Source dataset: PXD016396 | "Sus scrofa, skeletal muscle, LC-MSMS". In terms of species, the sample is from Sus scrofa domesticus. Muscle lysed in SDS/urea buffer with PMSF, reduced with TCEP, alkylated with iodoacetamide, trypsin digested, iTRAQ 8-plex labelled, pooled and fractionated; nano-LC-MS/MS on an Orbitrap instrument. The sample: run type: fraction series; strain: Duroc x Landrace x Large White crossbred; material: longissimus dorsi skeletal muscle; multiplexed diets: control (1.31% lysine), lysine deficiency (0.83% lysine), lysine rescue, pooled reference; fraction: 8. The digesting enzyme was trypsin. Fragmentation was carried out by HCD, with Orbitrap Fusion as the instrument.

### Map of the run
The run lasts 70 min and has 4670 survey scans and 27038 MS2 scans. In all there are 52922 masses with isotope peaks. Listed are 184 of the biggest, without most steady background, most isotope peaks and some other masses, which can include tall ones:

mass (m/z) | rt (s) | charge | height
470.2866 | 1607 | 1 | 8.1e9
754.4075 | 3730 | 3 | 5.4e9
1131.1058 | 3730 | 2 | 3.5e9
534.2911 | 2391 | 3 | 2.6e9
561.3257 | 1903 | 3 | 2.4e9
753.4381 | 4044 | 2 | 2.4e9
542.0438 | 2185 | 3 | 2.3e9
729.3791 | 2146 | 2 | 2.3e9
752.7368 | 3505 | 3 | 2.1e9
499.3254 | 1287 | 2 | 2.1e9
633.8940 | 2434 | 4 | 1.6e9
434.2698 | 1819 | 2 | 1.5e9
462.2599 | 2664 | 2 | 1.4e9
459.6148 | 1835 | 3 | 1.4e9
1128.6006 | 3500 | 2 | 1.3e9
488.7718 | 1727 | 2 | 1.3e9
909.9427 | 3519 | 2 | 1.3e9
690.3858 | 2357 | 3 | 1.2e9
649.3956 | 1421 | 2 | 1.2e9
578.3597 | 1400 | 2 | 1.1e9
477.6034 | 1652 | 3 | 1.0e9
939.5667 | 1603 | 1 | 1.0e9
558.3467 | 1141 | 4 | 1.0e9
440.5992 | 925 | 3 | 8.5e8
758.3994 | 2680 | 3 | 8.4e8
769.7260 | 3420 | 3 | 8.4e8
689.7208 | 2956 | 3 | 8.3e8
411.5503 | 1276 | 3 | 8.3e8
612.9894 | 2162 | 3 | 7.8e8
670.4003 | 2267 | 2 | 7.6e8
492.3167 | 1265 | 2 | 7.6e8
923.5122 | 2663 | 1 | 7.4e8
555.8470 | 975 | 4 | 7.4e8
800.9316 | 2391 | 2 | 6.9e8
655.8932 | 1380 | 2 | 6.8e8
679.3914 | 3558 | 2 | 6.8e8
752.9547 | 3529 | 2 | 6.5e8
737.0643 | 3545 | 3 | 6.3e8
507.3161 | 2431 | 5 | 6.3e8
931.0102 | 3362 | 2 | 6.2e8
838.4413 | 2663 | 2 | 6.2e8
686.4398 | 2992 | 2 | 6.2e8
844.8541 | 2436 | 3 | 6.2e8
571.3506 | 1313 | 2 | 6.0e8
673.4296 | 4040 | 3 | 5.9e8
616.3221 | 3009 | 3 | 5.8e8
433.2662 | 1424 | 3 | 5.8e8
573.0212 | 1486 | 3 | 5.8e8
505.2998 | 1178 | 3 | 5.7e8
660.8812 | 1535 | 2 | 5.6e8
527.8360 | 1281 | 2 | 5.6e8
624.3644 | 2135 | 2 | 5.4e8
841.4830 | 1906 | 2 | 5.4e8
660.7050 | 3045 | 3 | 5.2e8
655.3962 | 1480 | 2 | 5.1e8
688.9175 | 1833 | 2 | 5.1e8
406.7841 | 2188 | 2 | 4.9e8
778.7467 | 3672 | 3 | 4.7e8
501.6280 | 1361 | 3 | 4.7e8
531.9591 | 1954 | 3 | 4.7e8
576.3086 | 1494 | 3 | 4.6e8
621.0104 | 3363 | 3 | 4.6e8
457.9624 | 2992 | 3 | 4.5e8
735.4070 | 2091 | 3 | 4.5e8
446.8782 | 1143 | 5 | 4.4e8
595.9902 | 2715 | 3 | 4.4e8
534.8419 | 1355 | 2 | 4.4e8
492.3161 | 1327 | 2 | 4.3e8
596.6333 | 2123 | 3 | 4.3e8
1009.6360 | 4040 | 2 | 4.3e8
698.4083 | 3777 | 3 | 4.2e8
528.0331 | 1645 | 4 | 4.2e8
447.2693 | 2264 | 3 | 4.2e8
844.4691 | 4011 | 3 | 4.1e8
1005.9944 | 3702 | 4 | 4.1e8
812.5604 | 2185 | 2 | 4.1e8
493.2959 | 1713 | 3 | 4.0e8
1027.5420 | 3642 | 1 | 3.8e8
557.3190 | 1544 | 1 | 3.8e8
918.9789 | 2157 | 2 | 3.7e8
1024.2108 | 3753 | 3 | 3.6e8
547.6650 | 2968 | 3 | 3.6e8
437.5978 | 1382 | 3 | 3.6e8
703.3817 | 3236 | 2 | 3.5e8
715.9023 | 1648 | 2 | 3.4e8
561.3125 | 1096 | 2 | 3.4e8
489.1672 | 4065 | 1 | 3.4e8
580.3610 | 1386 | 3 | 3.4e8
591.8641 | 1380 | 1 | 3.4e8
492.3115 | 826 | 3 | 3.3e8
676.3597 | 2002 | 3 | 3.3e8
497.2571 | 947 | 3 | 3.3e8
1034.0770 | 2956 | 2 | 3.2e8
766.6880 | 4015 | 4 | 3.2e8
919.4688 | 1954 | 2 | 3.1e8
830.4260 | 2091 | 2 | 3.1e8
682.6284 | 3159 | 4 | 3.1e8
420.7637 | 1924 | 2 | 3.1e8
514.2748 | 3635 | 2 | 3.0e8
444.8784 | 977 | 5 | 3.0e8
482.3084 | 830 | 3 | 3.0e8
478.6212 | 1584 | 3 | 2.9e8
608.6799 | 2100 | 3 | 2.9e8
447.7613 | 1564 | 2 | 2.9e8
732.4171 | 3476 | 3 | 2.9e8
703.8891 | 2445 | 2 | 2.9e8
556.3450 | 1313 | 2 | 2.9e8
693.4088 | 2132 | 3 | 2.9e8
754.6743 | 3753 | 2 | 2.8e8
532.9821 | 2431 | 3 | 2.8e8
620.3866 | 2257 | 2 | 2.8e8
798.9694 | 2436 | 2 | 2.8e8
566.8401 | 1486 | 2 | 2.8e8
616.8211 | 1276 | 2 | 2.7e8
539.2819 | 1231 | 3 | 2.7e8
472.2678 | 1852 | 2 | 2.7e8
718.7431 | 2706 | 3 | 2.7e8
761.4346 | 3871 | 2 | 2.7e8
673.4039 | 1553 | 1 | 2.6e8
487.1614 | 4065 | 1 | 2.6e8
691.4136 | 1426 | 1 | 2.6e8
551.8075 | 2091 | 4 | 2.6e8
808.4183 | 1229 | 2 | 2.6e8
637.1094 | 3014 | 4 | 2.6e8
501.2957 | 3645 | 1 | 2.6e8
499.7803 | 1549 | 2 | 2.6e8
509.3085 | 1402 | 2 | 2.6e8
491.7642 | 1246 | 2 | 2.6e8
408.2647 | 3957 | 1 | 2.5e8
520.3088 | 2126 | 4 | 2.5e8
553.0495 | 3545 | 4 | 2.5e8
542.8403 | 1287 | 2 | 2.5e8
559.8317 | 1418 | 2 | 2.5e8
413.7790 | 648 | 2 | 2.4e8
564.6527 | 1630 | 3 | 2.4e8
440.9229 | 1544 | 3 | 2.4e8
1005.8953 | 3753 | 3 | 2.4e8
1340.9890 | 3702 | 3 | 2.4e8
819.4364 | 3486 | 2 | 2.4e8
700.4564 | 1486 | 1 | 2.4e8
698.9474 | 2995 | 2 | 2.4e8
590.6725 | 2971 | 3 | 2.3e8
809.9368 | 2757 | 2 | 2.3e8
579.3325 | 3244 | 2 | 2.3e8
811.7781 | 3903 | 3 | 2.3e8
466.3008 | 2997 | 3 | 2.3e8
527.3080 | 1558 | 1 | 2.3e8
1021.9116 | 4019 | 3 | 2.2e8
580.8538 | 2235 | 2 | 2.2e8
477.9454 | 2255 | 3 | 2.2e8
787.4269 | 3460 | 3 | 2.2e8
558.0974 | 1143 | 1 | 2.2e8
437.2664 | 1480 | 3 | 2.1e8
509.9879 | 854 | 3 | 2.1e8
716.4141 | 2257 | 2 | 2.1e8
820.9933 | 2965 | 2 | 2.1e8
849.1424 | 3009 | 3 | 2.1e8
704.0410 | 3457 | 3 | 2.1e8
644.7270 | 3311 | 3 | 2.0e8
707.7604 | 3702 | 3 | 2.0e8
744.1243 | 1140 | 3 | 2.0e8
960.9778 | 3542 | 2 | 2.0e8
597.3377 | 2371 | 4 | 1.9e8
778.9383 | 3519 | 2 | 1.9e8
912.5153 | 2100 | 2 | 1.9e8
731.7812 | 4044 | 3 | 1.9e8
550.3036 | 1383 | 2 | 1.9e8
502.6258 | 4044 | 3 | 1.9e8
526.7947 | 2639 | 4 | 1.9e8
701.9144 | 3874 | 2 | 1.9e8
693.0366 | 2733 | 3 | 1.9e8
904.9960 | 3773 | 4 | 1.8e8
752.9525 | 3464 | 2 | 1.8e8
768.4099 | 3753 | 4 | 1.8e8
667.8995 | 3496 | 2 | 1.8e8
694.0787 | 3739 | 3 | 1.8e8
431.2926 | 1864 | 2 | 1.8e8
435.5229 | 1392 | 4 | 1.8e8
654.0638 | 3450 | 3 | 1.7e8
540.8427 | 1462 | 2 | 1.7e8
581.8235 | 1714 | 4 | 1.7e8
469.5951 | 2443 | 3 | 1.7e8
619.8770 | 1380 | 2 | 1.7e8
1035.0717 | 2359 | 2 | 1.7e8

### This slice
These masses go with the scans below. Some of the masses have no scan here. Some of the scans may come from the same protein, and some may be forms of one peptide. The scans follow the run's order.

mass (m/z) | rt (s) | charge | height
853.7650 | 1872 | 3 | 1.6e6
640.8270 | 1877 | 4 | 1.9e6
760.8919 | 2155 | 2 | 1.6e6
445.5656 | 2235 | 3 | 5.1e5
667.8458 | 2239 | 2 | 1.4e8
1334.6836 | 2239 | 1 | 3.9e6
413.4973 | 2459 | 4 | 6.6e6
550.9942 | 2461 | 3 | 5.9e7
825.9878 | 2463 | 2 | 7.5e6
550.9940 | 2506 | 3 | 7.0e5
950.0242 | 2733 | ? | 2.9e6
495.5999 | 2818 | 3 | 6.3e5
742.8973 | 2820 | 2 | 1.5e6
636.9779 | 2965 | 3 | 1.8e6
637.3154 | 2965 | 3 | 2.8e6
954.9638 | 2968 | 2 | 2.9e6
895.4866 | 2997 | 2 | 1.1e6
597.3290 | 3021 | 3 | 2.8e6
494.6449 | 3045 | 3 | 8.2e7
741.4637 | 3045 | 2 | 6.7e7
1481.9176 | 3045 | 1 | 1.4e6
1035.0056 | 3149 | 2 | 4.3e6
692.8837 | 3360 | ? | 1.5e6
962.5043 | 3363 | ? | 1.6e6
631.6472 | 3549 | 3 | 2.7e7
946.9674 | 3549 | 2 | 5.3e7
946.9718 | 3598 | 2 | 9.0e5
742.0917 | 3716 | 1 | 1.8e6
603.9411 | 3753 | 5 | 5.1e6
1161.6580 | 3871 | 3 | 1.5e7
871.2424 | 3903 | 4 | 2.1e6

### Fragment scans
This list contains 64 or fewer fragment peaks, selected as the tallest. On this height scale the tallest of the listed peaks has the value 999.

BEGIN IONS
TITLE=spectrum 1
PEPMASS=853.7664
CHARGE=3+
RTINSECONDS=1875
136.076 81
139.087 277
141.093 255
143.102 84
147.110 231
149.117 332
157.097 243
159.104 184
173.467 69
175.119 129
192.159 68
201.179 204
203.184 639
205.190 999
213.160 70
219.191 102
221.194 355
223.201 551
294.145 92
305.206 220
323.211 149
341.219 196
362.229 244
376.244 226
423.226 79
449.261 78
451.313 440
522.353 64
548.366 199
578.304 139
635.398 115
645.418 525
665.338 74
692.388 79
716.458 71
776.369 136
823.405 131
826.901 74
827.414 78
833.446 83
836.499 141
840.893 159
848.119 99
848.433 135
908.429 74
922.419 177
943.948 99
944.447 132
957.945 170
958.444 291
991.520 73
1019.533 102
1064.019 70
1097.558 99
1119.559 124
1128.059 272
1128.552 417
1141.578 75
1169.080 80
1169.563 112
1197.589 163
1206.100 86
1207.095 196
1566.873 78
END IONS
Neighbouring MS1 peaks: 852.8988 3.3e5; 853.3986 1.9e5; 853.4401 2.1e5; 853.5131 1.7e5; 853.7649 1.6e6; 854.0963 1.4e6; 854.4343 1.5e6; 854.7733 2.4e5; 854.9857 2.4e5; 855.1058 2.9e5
Candidates, best first:
- (itraq8)-GSESTGPVTC(cam)RDEYAPPK(itraq8): 99%
Peak identities:
mz,ion
136.076,immonium Y
323.211,y3++
362.229,b1
449.261,b2
451.313,y1
548.366,y2
578.304,b3
645.418,y3
665.338,b4
716.458,y4
776.369,b12++
823.405,b6
840.893,b13++
922.419,b14++
957.945,b15++
958.444,b15++ isotope
991.520,y6-NH3
1019.533,b8

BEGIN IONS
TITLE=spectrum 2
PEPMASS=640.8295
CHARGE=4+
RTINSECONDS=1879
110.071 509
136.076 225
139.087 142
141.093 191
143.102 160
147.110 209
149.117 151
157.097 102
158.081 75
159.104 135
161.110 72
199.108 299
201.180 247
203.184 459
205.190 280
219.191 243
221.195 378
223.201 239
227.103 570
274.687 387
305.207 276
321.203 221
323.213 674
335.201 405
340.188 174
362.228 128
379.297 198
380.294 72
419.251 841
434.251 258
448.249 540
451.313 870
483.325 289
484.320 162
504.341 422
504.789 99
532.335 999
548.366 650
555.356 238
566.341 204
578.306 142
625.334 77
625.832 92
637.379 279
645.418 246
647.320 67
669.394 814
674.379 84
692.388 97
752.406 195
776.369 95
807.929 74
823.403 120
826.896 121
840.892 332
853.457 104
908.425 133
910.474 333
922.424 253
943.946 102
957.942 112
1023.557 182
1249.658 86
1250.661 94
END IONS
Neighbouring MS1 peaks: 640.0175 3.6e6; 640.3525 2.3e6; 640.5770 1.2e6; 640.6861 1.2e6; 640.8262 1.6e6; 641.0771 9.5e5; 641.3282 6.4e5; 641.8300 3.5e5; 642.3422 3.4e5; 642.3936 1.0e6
Candidates, best first:
- (itraq8)-GSESTGPVTC(cam)RDEYAPPK(itraq8) picked at isotope +1: 99%
Peak identities:
mz,ion
136.076,immonium Y
274.687,y2++
323.213,y3++
362.228,b1
451.313,y1
504.789,y6++
548.366,y2
578.306,b3
645.418,y3
647.320,b4-H2O
776.369,b12++
823.403,b6
840.892,b13++
922.424,b14++
957.942,b15++

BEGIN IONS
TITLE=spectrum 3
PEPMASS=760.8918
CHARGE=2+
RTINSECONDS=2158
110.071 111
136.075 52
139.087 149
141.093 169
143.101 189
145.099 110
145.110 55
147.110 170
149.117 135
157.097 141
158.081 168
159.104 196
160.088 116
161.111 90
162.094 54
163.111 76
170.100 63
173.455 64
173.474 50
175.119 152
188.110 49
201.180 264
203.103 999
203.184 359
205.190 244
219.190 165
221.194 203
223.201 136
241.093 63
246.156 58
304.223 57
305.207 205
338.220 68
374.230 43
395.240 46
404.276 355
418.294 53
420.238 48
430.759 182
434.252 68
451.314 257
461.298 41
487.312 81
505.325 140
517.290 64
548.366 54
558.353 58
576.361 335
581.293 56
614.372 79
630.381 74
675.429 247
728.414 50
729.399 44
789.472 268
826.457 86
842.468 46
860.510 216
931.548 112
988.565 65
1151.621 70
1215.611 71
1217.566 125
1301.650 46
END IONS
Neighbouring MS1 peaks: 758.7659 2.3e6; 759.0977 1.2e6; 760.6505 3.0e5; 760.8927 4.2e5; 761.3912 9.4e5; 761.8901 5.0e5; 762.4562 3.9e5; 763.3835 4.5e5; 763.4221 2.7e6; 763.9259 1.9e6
Candidates, best first:
- (itraq8)-VTAVNAAGNSEPS: 99%
Peak identities:
mz,ion
203.103,y2
404.276,b1
487.312,b2-H2O
505.325,b2
548.366,a3
558.353,b3-H2O
576.361,b3
675.429,b4
789.472,b5
860.510,b6
931.548,b7
988.565,b8
1301.650,b11-NH3

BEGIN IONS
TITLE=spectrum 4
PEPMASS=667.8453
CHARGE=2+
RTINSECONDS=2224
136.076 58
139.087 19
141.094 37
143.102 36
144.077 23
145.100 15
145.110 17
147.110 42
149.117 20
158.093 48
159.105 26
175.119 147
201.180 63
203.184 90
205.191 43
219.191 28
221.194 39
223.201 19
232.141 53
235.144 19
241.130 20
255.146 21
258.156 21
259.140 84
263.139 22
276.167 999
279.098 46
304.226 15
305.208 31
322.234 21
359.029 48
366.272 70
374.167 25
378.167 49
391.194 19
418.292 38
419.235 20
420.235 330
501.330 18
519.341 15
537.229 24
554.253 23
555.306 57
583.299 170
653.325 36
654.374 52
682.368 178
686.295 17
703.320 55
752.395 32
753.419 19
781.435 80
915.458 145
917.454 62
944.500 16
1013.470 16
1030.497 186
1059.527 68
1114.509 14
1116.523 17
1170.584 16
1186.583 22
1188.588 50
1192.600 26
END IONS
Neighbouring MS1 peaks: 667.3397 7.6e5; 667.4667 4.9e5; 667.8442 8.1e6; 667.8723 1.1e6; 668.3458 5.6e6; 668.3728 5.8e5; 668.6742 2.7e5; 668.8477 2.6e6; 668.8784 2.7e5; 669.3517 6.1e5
Candidates, best first:
- (itraq8)-DYVVYDTR: 99%
Peak identities:
mz,ion
136.076,immonium Y
158.093,y1-NH3
175.119,y1
235.144,int. YV-CO
258.156,y2-H2O
259.140,y2-NH3
263.139,int. YV
276.167,y2
279.098,int. YD
374.167,y3-NH3
378.167,int. VYD
391.194,y3
420.235,b1
537.229,y4-NH3
554.253,y4
555.306,a2
583.299,b2
653.325,y5
654.374,a3
682.368,b3
752.395,y6
781.435,b4
915.458,y7
944.500,b5
1059.527,b6

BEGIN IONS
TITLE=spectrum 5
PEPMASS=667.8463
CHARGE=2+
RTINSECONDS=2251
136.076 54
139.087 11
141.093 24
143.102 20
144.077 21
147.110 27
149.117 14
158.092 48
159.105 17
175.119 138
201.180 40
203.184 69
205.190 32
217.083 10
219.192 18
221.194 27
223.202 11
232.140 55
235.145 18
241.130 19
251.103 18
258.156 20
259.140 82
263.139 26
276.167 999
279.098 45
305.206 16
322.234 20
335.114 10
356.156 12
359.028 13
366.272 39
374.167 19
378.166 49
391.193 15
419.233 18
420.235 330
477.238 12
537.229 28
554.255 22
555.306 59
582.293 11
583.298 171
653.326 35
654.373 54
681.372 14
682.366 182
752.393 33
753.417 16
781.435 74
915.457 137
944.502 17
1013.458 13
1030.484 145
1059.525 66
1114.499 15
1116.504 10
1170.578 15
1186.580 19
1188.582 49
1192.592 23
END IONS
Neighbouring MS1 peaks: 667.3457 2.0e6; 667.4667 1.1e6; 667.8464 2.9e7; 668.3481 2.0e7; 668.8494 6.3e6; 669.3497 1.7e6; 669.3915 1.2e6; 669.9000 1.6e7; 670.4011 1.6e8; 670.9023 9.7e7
Same precursor as scan 4 and at about the same time. The peaks in common include that scan's b6, y1, y2, y3, y4, y5, y6 and y7.
Candidates, best first:
- (itraq8)-DYVVYDTR: 99%
Peak identities:
mz,ion
136.076,immonium Y
158.092,y1-NH3
175.119,y1
217.083,int. DT
235.145,int. YV-CO
251.103,int. YD-CO
258.156,y2-H2O
259.140,y2-NH3
263.139,int. YV
276.167,y2
279.098,int. YD
374.167,y3-NH3
378.166,int. VYD
391.193,y3
420.235,b1
477.238,int. VVYD
537.229,y4-NH3
554.255,y4
555.306,a2
583.298,b2
653.326,y5
654.373,a3
682.366,b3
752.393,y6
781.435,b4
915.457,y7
944.502,b5
1059.525,b6

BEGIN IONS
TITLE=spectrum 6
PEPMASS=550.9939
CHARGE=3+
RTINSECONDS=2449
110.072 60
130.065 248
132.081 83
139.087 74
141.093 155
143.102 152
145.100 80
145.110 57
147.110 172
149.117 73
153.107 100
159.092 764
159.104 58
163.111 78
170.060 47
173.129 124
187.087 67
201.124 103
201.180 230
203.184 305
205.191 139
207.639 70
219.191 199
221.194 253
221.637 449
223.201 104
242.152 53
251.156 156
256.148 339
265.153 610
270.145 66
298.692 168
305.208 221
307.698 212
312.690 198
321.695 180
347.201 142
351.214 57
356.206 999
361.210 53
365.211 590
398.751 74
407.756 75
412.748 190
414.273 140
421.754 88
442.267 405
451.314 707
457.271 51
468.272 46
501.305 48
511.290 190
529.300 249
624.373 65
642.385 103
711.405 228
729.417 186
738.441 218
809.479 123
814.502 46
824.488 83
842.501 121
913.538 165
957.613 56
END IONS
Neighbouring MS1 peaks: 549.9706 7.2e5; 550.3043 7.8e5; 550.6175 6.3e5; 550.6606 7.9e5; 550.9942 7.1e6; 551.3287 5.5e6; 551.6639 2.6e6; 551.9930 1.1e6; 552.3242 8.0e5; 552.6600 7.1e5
Candidates, best first:
- (itraq8)-HSISLAWTK(itraq8): 99%
Peak identities:
mz,ion
110.072,immonium H
159.092,immonium W
173.129,int. SI-CO
201.124,int. SI
221.637,b1++
256.148,b2-H2O++
265.153,b2++
312.690,b3-H2O++
321.695,b3++
356.206,b4-H2O++
361.210,y3-NH3++
365.211,b4++
412.748,b5-H2O++
414.273,a1
421.754,b5++
442.267,b1
451.314,y1
457.271,b6++
501.305,a2
511.290,b2-H2O
529.300,b2
624.373,b3-H2O
642.385,b3
711.405,b4-H2O
729.417,b4
738.441,y3
809.479,y4
814.502,a5
824.488,b5-H2O
842.501,b5
913.538,b6

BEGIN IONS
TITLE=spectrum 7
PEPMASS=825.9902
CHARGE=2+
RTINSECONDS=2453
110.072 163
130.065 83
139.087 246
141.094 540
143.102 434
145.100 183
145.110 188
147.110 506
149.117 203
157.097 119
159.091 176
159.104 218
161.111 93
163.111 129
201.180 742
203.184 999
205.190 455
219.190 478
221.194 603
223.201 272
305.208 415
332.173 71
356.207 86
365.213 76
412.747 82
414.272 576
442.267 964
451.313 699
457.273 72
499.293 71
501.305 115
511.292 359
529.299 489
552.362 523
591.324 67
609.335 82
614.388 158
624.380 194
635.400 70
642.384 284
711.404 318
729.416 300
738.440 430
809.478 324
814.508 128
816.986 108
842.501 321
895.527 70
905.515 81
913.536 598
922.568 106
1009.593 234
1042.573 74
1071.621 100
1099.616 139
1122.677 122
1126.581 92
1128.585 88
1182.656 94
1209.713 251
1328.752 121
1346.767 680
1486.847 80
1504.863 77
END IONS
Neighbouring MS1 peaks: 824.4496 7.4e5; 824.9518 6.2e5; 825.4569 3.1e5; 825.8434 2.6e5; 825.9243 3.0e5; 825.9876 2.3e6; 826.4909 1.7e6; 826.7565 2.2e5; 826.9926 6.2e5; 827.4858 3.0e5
The same neutral mass as scan 6, at another charge and at about the same time. Shared peaks include scan 6's b4, b4++, b5, b6, b6++, y1, y3 and y4.
Candidates, best first:
- (itraq8)-HSISLAWTK(itraq8): 99%
Peak identities:
mz,ion
110.072,immonium H
159.091,immonium W
356.207,b4-H2O++
365.213,b4++
412.747,b5-H2O++
414.272,a1
442.267,b1
451.313,y1
457.273,b6++
501.305,a2
511.292,b2-H2O
529.299,b2
552.362,y2
614.388,a3
624.380,b3-H2O
642.384,b3
711.404,b4-H2O
729.416,b4
738.440,y3
809.478,y4
814.508,a5
816.986,precursor-H2O++
842.501,b5
895.527,b6-H2O
913.536,b6
922.568,y5
1009.593,y6
1071.621,a7
1099.616,b7
1122.677,y7
1182.656,b8-H2O
1209.713,y8

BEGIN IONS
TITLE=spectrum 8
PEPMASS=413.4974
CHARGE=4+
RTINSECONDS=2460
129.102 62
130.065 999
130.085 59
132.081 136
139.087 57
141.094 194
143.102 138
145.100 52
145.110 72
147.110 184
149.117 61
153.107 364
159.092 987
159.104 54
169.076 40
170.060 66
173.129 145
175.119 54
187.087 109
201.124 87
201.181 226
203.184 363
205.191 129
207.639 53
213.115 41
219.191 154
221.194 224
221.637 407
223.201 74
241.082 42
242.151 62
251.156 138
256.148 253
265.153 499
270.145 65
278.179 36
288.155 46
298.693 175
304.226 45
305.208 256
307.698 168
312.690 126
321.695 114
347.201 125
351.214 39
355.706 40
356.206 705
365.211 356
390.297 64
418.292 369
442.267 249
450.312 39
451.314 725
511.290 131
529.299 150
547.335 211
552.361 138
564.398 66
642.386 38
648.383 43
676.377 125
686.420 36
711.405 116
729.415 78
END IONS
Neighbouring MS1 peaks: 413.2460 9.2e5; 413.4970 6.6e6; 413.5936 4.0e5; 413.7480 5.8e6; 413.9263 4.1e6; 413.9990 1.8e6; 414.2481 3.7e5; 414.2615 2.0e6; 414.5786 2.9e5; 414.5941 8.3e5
The same neutral mass as scan 6, at another charge and at about the same time. Shared peaks include that scan's b1++, b2, b2++, b3, b3++, b4, b4++ and y1.
Candidates, best first:
- (itraq8)-HSISLAWTK(itraq8): 98%
Peak identities:
mz,ion
159.092,immonium W
173.129,int. SI-CO
201.124,int. SI
221.637,b1++
256.148,b2-H2O++
265.153,b2++
270.145,int. SIS-H2O
288.155,int. SIS
305.208,intact tag
312.690,b3-H2O++
321.695,b3++
356.206,b4-H2O++
365.211,b4++
442.267,b1
451.314,y1
511.290,b2-H2O
529.299,b2
552.361,y2
642.386,b3
711.405,b4-H2O
729.415,b4

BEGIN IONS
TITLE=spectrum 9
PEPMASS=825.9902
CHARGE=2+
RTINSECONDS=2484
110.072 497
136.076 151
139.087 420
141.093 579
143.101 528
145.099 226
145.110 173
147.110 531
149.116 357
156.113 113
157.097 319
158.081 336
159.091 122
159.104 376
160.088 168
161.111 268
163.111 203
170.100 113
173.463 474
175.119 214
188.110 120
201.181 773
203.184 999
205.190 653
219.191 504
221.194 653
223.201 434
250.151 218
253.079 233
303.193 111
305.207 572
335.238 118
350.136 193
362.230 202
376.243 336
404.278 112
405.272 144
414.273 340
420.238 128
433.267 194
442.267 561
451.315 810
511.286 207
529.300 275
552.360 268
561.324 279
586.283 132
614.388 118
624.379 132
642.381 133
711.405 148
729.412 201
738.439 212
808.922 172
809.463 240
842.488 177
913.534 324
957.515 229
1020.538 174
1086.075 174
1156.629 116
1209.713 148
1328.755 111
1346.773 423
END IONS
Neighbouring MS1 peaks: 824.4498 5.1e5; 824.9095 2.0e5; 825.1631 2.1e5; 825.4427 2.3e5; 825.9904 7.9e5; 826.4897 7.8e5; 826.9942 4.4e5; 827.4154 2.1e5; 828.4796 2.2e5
The same precursor as scan 7. The peaks in common include that scan's b3, b4, b5, b6, y1, y2, y3 and y8.
Candidates, best first:
- (itraq8)-HSISLAWTK(itraq8): 99%
Peak identities:
mz,ion
110.072,immonium H
159.091,immonium W
305.207,intact tag
414.273,a1
442.267,b1
451.315,y1
511.286,b2-H2O
529.300,b2
552.360,y2
614.388,a3
624.379,b3-H2O
642.381,b3
711.405,b4-H2O
729.412,b4
738.439,y3
842.488,b5
913.534,b6
1209.713,y8

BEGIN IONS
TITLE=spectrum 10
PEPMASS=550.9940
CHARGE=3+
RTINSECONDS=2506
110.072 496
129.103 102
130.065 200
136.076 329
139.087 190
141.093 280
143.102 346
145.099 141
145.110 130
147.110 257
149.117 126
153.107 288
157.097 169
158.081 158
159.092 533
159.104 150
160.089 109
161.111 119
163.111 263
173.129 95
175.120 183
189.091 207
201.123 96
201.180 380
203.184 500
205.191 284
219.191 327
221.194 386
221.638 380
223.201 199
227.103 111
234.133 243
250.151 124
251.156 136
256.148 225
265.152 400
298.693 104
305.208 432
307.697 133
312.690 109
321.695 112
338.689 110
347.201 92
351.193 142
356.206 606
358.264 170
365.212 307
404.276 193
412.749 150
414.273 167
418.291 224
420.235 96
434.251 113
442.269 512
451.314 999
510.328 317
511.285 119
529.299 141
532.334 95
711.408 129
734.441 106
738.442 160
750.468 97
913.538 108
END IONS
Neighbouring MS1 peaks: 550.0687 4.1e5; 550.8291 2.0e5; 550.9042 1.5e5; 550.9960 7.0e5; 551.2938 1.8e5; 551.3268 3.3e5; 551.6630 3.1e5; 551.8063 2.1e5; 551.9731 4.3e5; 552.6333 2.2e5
Same precursor as scan 6. The peaks in common include scan 6's b1++, b2, b2++, b3++, b4++, b6, y1 and y3.
Candidates, best first:
- (itraq8)-HSISLAWTK(itraq8): 95%
Peak identities:
mz,ion
110.072,immonium H
159.092,immonium W
221.638,b1++
256.148,b2-H2O++
265.152,b2++
312.690,b3-H2O++
321.695,b3++
356.206,b4-H2O++
365.212,b4++
412.749,b5-H2O++
414.273,a1
442.269,b1
451.314,y1
511.285,b2-H2O
529.299,b2
711.408,b4-H2O
738.442,y3
913.538,b6

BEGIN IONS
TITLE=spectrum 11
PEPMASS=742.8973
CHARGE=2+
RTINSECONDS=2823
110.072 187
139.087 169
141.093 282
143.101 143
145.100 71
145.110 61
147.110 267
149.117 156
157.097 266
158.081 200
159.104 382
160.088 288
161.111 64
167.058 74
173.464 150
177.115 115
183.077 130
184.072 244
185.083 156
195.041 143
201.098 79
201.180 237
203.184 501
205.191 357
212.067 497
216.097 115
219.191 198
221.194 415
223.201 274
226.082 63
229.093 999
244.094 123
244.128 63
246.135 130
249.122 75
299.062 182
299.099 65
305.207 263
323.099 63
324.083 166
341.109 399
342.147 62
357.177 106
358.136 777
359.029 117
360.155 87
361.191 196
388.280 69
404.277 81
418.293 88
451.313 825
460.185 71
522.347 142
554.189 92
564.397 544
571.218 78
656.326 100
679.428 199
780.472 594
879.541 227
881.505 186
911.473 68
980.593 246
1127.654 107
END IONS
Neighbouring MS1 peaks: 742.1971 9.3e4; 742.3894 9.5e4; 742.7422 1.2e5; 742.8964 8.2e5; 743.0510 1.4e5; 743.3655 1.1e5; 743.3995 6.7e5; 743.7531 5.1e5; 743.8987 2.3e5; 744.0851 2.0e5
Candidates, best first:
- NNEFTVTDLK(itraq8): 99%
Peak identities:
mz,ion
201.098,a2
212.067,b2-NH3
229.093,b2
341.109,b3-NH3
358.136,b3
451.313,y1
564.397,y2
679.428,y3
780.472,y4
879.541,y5
980.593,y6
1127.654,y7

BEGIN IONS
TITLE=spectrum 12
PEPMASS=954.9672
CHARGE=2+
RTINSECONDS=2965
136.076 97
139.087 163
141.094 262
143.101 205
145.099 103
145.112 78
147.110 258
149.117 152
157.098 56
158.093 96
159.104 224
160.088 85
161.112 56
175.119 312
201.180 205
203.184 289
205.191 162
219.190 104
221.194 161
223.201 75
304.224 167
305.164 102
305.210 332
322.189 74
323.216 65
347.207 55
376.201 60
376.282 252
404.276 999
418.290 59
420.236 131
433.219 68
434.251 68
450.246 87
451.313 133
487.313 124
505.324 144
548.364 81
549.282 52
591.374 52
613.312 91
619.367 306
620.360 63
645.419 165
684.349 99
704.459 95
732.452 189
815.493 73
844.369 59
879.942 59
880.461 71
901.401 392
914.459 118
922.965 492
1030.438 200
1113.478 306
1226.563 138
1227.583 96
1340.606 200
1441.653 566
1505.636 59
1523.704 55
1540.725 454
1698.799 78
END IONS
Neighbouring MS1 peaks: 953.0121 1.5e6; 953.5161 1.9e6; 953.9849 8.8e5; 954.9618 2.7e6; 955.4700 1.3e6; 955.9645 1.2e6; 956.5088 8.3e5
Candidates, best first:
- (itraq8)-VTNLM(ox)EGC(cam)AYQFR: 99%
Peak identities:
mz,ion
136.076,immonium Y
158.093,y1-NH3
175.119,y1
305.164,y2-NH3
305.210,intact tag
322.189,y2
376.282,a1
404.276,b1
433.219,y3-NH3
450.246,y3
487.313,b2-H2O
505.324,b2
591.374,a3
613.312,y4
619.367,b3
684.349,y5
704.459,a4
732.452,b4
815.493,b5-CH4SO
844.369,y6
901.401,y7
922.965,precursor-CH4SO++
1030.438,y8
1113.478,y9-CH4SO
1226.563,y10-CH4SO
1340.606,y11-CH4SO
1441.653,b10-H2O
1505.636,y12

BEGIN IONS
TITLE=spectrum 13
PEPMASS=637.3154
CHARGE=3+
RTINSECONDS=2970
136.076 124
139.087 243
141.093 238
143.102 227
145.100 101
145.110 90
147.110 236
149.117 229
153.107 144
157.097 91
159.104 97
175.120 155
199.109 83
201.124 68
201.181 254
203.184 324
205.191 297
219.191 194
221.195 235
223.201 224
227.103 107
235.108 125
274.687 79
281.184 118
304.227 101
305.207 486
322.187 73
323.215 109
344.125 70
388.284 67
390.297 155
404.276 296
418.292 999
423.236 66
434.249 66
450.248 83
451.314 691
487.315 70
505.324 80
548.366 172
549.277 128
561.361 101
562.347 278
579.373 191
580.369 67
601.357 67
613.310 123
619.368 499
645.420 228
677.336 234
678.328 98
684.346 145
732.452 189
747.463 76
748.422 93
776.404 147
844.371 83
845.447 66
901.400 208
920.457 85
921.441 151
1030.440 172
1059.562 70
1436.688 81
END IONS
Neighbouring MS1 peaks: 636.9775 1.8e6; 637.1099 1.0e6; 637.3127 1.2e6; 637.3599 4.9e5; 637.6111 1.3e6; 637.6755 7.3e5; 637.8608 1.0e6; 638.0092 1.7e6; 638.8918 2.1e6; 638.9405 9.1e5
Candidates, best first:
- (itraq8)-VTNLM(ox)EGC(cam)AYQFR picked at isotope +1: 99%
Peak identities:
mz,ion
136.076,immonium Y
175.120,y1
322.187,y2
404.276,b1
450.248,y3
487.315,b2-H2O
505.324,b2
601.357,b3-H2O
613.310,y4
619.368,b3
684.346,y5
732.452,b4
844.371,y6
901.400,y7
1030.440,y8

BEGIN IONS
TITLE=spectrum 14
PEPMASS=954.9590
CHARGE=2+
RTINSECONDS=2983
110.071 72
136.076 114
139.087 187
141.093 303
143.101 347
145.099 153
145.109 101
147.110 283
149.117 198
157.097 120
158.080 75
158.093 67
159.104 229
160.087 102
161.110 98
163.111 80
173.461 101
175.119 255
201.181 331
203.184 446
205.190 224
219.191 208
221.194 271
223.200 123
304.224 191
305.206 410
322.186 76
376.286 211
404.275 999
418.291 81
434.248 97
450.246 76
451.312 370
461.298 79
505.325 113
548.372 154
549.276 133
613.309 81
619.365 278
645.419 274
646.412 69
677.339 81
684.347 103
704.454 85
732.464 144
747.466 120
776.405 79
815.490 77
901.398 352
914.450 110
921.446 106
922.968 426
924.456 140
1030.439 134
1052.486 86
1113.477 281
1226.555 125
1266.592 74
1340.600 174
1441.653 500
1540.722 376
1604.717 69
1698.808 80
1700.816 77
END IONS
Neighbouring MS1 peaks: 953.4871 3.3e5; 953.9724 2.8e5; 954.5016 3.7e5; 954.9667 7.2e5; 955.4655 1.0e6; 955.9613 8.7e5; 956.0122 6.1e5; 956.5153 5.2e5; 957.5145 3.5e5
Same precursor as scan 12 and at about the same time. The peaks in common include that scan's b4, y1, y2, y3, y4, y5, y7 and y8.
Candidates, best first:
- (itraq8)-VTNLM(ox)EGC(cam)AYQFR: 99%
Peak identities:
mz,ion
136.076,immonium Y
158.093,y1-NH3
175.119,y1
322.186,y2
376.286,a1
404.275,b1
450.246,y3
505.325,b2
613.309,y4
619.365,b3
684.347,y5
732.464,b4
815.490,b5-CH4SO
901.398,y7
922.968,precursor-CH4SO++
1030.439,y8
1113.477,y9-CH4SO
1226.555,y10-CH4SO
1340.600,y11-CH4SO
1441.653,b10-H2O

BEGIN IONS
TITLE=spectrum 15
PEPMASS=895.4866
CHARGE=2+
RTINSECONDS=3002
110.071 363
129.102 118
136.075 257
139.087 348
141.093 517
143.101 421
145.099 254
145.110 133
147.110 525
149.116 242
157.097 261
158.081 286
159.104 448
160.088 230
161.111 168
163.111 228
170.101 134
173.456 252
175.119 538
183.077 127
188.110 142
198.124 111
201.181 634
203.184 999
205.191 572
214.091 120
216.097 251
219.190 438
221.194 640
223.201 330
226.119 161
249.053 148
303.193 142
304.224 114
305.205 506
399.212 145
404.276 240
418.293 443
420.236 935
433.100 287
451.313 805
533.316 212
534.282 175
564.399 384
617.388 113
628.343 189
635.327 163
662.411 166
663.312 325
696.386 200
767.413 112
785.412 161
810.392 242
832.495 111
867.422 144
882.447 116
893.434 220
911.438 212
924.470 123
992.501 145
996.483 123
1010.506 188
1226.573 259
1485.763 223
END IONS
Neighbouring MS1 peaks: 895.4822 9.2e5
Against scan 11, the neutral mass is about 305.18 Da heavier. Shared peaks include that scan's y1 and y2. Moved by the same mass: scan 11's b2 to 534.282, b3 to 663.312.
Candidates, best first:
- (itraq8)-N(deam)NEFTVTDLK(itraq8): 98%
Peak identities:
mz,ion
420.236,b1
451.313,y1
534.282,b2
564.399,y2
635.327,a3
662.411,y3-NH3
663.312,b3
810.392,b4
893.434,b5-H2O
911.438,b5
992.501,b6-H2O
1010.506,b6
1226.573,b8

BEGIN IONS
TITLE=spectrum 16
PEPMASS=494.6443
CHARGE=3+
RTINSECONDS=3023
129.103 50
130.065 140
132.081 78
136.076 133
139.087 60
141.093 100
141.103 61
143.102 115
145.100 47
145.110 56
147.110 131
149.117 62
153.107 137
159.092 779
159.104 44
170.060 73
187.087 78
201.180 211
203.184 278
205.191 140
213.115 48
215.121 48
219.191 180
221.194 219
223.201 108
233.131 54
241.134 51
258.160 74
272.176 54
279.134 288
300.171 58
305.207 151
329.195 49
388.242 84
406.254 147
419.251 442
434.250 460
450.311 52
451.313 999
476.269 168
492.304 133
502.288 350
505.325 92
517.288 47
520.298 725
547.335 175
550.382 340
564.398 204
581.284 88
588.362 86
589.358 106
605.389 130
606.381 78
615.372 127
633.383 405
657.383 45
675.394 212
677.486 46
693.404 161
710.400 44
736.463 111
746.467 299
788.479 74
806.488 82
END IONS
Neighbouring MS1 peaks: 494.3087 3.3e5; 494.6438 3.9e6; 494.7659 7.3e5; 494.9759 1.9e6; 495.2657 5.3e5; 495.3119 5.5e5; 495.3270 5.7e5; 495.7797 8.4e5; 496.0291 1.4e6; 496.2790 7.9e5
Candidates, best first:
- (itraq8)-NTILWVK(itraq8): 99%
Peak identities:
mz,ion
159.092,immonium W
272.176,int. LW-CO
300.171,int. LW
419.251,b1
451.313,y1
492.304,a2
502.288,b2-H2O
520.298,b2
550.382,y2
605.389,a3
615.372,b3-H2O
633.383,b3
736.463,y3
746.467,b4

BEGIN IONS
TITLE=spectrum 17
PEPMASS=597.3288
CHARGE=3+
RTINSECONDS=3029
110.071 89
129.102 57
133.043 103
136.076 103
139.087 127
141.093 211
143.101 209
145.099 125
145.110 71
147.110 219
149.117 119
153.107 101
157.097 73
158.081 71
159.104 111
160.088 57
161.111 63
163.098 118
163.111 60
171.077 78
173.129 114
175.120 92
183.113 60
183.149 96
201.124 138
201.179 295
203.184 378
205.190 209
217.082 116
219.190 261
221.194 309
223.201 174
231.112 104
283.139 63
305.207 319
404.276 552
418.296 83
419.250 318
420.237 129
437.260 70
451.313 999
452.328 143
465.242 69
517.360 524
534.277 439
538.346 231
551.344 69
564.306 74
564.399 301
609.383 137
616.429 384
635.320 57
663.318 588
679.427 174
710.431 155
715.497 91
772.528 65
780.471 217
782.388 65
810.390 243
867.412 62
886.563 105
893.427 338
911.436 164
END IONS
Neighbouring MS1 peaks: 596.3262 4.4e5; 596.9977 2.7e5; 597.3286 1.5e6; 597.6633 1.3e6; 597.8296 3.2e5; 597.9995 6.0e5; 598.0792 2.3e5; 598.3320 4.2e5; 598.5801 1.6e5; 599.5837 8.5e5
The same neutral mass as scan 15, in a different charge state and at about the same time. The peaks in common include scan 15's b1, b2, b3, b4, b5, y1 and y2.
Candidates, best first:
- (itraq8)-N(deam)NEFTVTDLK(itraq8): 65%
- (itraq8)-NN(deam)EFTVTDLK(itraq8): 30%
Too few site-determining ions to place the modification firmly.
Peak identities, assuming the first:
mz,ion
420.237,b1
451.313,y1
534.277,b2
564.399,y2
635.320,a3
663.318,b3
679.427,y3
780.471,y4
810.390,b4
893.427,b5-H2O
911.436,b5

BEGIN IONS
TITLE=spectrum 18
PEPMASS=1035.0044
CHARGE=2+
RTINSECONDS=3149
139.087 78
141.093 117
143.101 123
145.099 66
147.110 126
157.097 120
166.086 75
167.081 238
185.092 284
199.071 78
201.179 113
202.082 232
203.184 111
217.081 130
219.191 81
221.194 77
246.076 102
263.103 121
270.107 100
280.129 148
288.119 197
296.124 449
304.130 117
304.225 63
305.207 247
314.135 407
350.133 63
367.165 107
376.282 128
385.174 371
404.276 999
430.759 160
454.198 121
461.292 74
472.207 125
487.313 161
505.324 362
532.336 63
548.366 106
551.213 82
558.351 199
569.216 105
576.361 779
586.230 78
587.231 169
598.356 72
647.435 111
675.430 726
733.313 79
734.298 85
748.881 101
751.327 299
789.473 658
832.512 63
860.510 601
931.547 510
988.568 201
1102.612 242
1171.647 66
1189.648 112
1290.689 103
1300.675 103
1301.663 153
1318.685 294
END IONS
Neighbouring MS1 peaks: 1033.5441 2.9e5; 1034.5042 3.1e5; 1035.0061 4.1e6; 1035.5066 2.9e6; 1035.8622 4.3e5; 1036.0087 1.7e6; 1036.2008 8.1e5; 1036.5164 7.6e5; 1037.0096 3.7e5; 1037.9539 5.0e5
Compared with scan 3, the neutral mass is about 548.23 Da heavier. The peaks in common include scan 3's b1, b2, b3, b4, b5, b6, b7 and b8. Moved by the same mass: that scan's y2 to 751.327 (y7 here).
Candidates, best first:
- (itraq8)-VTAVNAAGNSEPSEASNF: 99%
Peak identities:
mz,ion
157.097,int. PS-CO
166.086,y1
167.081,int. PS-H2O
185.092,int. PS
199.071,int. SE-H2O
202.082,int. NS
217.081,int. SE
263.103,y2-NH3
270.107,int. SEA-H2O
280.129,y2
288.119,int. SEA
296.124,int. SEP-H2O
314.135,int. SEP
350.133,y3-NH3
367.165,y3
376.282,a1
404.276,b1
487.313,b2-H2O
505.324,b2
548.366,a3
558.351,b3-H2O
576.361,b3
647.435,a4
675.430,b4
733.313,y7-H2O
734.298,y7-NH3
751.327,y7
789.473,b5
832.512,a6
860.510,b6
931.547,b7
988.568,b8
1102.612,b9
1171.647,b10-H2O
1189.648,b10
1290.689,a11
1300.675,b11-H2O
1301.663,b11-NH3
1318.685,b11

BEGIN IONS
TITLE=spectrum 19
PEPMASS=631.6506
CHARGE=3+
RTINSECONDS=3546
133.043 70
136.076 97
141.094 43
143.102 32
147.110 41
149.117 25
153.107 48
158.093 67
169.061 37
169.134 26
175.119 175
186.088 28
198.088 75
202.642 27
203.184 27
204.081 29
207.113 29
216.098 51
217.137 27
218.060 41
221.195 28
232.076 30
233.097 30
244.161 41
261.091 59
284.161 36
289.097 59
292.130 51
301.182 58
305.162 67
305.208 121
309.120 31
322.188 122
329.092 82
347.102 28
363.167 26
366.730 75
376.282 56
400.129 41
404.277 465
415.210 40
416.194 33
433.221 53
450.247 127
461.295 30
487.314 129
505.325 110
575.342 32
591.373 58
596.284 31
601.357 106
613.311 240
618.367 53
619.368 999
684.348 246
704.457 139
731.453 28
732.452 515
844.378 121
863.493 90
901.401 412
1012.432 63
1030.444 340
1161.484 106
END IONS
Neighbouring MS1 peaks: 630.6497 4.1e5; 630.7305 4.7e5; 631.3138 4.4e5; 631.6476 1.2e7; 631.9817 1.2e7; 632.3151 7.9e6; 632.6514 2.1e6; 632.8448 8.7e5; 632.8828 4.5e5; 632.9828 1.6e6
Against scan 14, the neutral mass is about 15.97 Da lighter. The peaks in common include that scan's b4, y1, y2, y3, y4, y5, y7 and y8.
Candidates, best first:
- (itraq8)-VTNLMEGC(cam)AYQFR: 99%
Peak identities:
mz,ion
133.043,immonium C(cam)
136.076,immonium Y
158.093,y1-NH3
175.119,y1
198.088,int. TN-H2O
204.081,int. C(cam)A-CO
216.098,int. TN
218.060,int. GC(cam)
232.076,int. C(cam)A
233.097,int. ME-CO
261.091,int. ME
289.097,int. GC(cam)A
292.130,int. YQ
305.162,y2-NH3
322.188,y2
329.092,int. EGC(cam)-H2O
347.102,int. EGC(cam)
363.167,int. AYQ
433.221,y3-NH3
450.247,y3
487.314,b2-H2O
505.325,b2
591.373,a3
596.284,y4-NH3
601.357,b3-H2O
613.311,y4
619.368,b3
684.348,y5
704.457,a4
732.452,b4
844.378,y6
863.493,b5
901.401,y7
1012.432,y8-H2O
1030.444,y8
1161.484,y9

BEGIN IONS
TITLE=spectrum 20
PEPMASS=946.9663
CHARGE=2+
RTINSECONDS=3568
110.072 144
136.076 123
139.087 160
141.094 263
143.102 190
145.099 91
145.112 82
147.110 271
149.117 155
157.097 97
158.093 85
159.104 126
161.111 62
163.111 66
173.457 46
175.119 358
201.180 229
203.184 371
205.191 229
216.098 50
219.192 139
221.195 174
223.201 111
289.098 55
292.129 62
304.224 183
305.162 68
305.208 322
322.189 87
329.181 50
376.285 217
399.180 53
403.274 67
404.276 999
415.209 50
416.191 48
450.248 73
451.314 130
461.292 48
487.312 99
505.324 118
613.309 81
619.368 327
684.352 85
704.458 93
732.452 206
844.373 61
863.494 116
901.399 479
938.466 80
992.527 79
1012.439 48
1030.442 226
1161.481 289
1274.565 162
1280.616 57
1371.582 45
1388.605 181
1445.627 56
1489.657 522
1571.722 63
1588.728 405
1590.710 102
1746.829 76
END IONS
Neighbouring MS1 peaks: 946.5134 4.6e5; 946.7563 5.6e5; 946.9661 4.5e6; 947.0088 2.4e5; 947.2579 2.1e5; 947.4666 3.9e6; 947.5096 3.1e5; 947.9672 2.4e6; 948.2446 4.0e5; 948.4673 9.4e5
Same neutral mass as scan 19, at another charge and at about the same time. Shared peaks include scan 19's y2, y3, y4, y5, y6, y7, y8 and y9.
Candidates, best first:
- (itraq8)-VTNLMEGC(cam)AYQFR: 99%
Peak identities:
mz,ion
136.076,immonium Y
158.093,y1-NH3
175.119,y1
216.098,int. TN
289.098,int. GC(cam)A
292.129,int. YQ
305.162,y2-NH3
322.189,y2
329.181,int. TNL
376.285,a1
404.276,b1
450.248,y3
487.312,b2-H2O
505.324,b2
613.309,y4
619.368,b3
684.352,y5
704.458,a4
732.452,b4
844.373,y6
863.494,b5
901.399,y7
938.466,precursor-NH3++
992.527,b6
1012.439,y8-H2O
1030.442,y8
1161.481,y9
1274.565,y10
1280.616,b9
1371.582,y11-NH3
1388.605,y11
1489.657,y12
1571.722,b11

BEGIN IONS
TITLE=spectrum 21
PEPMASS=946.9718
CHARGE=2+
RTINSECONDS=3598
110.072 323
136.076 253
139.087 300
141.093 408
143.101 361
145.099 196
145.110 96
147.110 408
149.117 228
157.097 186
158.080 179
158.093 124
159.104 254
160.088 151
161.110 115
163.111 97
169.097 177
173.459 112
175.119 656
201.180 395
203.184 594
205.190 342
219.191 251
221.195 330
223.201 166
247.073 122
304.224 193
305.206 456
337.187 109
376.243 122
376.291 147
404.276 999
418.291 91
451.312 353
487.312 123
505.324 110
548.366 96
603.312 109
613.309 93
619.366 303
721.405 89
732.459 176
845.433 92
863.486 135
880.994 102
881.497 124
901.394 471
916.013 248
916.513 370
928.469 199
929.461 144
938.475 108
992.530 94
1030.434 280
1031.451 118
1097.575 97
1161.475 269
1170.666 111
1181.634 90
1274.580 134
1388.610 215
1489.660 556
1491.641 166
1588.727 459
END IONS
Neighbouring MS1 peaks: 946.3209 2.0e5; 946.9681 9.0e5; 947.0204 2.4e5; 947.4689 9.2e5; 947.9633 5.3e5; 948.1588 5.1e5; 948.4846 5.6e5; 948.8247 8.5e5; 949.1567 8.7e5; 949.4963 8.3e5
Same neutral mass as scan 19, at another charge. The peaks in common include scan 19's b3, b4, b5, y1, y4, y7, y8 and y9.
Candidates, best first:
- (itraq8)-VTNLMEGC(cam)AYQFR: 99%
Peak identities:
mz,ion
136.076,immonium Y
158.093,y1-NH3
175.119,y1
376.291,a1
404.276,b1
487.312,b2-H2O
505.324,b2
613.309,y4
619.366,b3
732.459,b4
863.486,b5
901.394,y7
992.530,b6
1030.434,y8
1161.475,y9
1274.580,y10
1388.610,y11
1489.660,y12

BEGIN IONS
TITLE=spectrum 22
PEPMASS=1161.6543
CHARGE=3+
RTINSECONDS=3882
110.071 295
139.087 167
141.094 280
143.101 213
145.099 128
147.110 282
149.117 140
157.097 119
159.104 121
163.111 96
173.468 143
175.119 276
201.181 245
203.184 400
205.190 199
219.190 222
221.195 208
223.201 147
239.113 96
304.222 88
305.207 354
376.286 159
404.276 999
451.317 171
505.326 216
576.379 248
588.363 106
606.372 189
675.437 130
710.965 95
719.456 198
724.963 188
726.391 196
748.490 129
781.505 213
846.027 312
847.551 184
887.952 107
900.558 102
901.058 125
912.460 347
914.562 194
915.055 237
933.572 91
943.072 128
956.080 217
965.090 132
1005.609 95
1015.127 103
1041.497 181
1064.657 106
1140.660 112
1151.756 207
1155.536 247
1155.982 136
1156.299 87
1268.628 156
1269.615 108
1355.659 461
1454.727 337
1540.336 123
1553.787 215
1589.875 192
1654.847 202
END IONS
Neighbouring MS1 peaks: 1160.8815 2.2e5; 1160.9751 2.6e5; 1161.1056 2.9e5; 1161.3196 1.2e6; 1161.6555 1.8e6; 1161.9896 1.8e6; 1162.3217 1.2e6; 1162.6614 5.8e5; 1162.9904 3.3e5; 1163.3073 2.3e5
Candidates, best first:
- (itraq8)-VTTLK(itraq8)PTVLEHTVVSLNEGEQYLFR picked at isotope +1: 99%
Peak identities:
mz,ion
110.071,immonium H
175.119,y1
239.113,int. HT
376.286,a1
404.276,b1
505.326,b2
576.379,b5++
588.363,b3-H2O
606.372,b3
675.437,b7++
719.456,b4
724.963,b8++
726.391,y5
781.505,b9++
846.027,b10++
887.952,y15-NH3++
912.460,y7
914.562,b11++
956.080,b12-H2O++
965.090,b12++
1005.609,b13-H2O++
1041.497,y8
1151.756,b5
1155.536,y9
1268.628,y10
1355.659,y11
1454.727,y12
1553.787,y13
1654.847,y14

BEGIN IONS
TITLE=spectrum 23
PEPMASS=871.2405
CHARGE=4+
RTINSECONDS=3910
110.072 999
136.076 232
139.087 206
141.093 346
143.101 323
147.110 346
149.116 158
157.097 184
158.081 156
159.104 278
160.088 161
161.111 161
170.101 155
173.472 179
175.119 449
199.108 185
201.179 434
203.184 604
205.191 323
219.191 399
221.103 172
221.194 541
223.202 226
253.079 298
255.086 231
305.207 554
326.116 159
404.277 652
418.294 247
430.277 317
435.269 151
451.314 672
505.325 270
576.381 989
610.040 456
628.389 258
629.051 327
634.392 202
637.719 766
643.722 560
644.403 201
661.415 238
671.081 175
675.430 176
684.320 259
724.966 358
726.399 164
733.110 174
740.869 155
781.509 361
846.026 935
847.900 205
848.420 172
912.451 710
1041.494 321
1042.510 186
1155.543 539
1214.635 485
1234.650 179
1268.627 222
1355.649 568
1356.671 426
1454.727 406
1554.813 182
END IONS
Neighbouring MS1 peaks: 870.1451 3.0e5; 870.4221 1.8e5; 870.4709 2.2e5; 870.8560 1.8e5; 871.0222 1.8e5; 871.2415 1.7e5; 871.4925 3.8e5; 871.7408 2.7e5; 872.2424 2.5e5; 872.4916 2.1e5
Candidates, best first:
- (itraq8)-VTTLK(itraq8)PTVLEHTVVSLNEGEQYLFR: 99%
Peak identities:
mz,ion
110.072,immonium H
136.076,immonium Y
175.119,y1
199.108,int. PT
404.277,b1
435.269,y3
505.325,b2
576.381,b5++
610.040,b11+++
643.722,b12+++
675.430,b7++
724.966,b8++
781.509,b9++
846.026,b10++
912.451,y7
1041.494,y8
1155.543,y9
1268.627,y10
1355.649,y11
1454.727,y12

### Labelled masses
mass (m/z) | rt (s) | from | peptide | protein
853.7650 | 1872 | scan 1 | (itraq8)-GSESTGPVTC(cam)RDEYAPPK(itraq8) | Titin (A0A480SN35)
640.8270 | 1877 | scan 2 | (itraq8)-GSESTGPVTC(cam)RDEYAPPK(itraq8) picked at isotope +1 | Titin (A0A480SN35)
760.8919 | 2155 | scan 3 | (itraq8)-VTAVNAAGNSEPS | Titin (A0A480SN35)
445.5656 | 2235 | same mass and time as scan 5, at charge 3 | (itraq8)-DYVVYDTR | Titin (A0A480SN35)
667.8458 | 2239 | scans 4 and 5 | (itraq8)-DYVVYDTR | Titin (A0A480SN35)
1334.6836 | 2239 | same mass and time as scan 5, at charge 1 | (itraq8)-DYVVYDTR | Titin (A0A480SN35)
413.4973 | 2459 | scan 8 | (itraq8)-HSISLAWTK(itraq8) | Titin (A0A480SN35)
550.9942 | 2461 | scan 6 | (itraq8)-HSISLAWTK(itraq8) | Titin (A0A480SN35)
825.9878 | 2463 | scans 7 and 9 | (itraq8)-HSISLAWTK(itraq8) | Titin (A0A480SN35)
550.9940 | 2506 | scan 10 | (itraq8)-HSISLAWTK(itraq8) | Titin (A0A480SN35)
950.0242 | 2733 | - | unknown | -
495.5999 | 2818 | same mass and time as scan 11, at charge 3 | NNEFTVTDLK(itraq8) | Titin (A0A480SN35)
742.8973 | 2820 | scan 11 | NNEFTVTDLK(itraq8) | Titin (A0A480SN35)
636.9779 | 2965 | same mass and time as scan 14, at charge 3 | (itraq8)-VTNLM(ox)EGC(cam)AYQFR | Titin (A0A480SN35)
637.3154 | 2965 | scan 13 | (itraq8)-VTNLM(ox)EGC(cam)AYQFR picked at isotope +1 | Titin (A0A480SN35)
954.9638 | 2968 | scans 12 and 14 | (itraq8)-VTNLM(ox)EGC(cam)AYQFR | Titin (A0A480SN35)
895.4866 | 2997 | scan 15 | (itraq8)-N(deam)NEFTVTDLK(itraq8) | Titin (A0A480SN35)
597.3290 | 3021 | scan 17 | (itraq8)-N(deam)NEFTVTDLK(itraq8) (site uncertain) | Titin (A0A480SN35)
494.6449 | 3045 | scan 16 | (itraq8)-NTILWVK(itraq8) | Titin (A0A480SN35)
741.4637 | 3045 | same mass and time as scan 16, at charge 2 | (itraq8)-NTILWVK(itraq8) | Titin (A0A480SN35)
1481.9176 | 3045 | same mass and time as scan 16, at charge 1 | (itraq8)-NTILWVK(itraq8) | Titin (A0A480SN35)
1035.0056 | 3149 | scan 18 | (itraq8)-VTAVNAAGNSEPSEASNF | Titin (A0A480SN35)
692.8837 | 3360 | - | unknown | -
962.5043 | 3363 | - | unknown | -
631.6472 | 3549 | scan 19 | (itraq8)-VTNLMEGC(cam)AYQFR | Titin (A0A480SN35)
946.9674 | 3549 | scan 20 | (itraq8)-VTNLMEGC(cam)AYQFR | Titin (A0A480SN35)
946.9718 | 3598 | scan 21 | (itraq8)-VTNLMEGC(cam)AYQFR | Titin (A0A480SN35)
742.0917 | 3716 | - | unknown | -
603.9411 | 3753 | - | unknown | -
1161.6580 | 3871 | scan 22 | (itraq8)-VTTLK(itraq8)PTVLEHTVVSLNEGEQYLFR picked at isotope +1 | Titin (A0A480SN35)
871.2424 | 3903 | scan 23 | (itraq8)-VTTLK(itraq8)PTVLEHTVVSLNEGEQYLFR | Titin (A0A480SN35)

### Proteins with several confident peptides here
- Scans 1, 2, 3, 4, 5, 6, 7, 8, 9, 10, 11, 12, 13, 14, 15, 16, 17, 18, 19, 20, 21, 22 and 23: 9 peptides of Titin (A0A480SN35). These scans cover residues 23658-23664, 23803-23820, 24067-24074, 24077-24107, 24131-24139, 24174-24183 and 24459-24483 of its 28113 residues.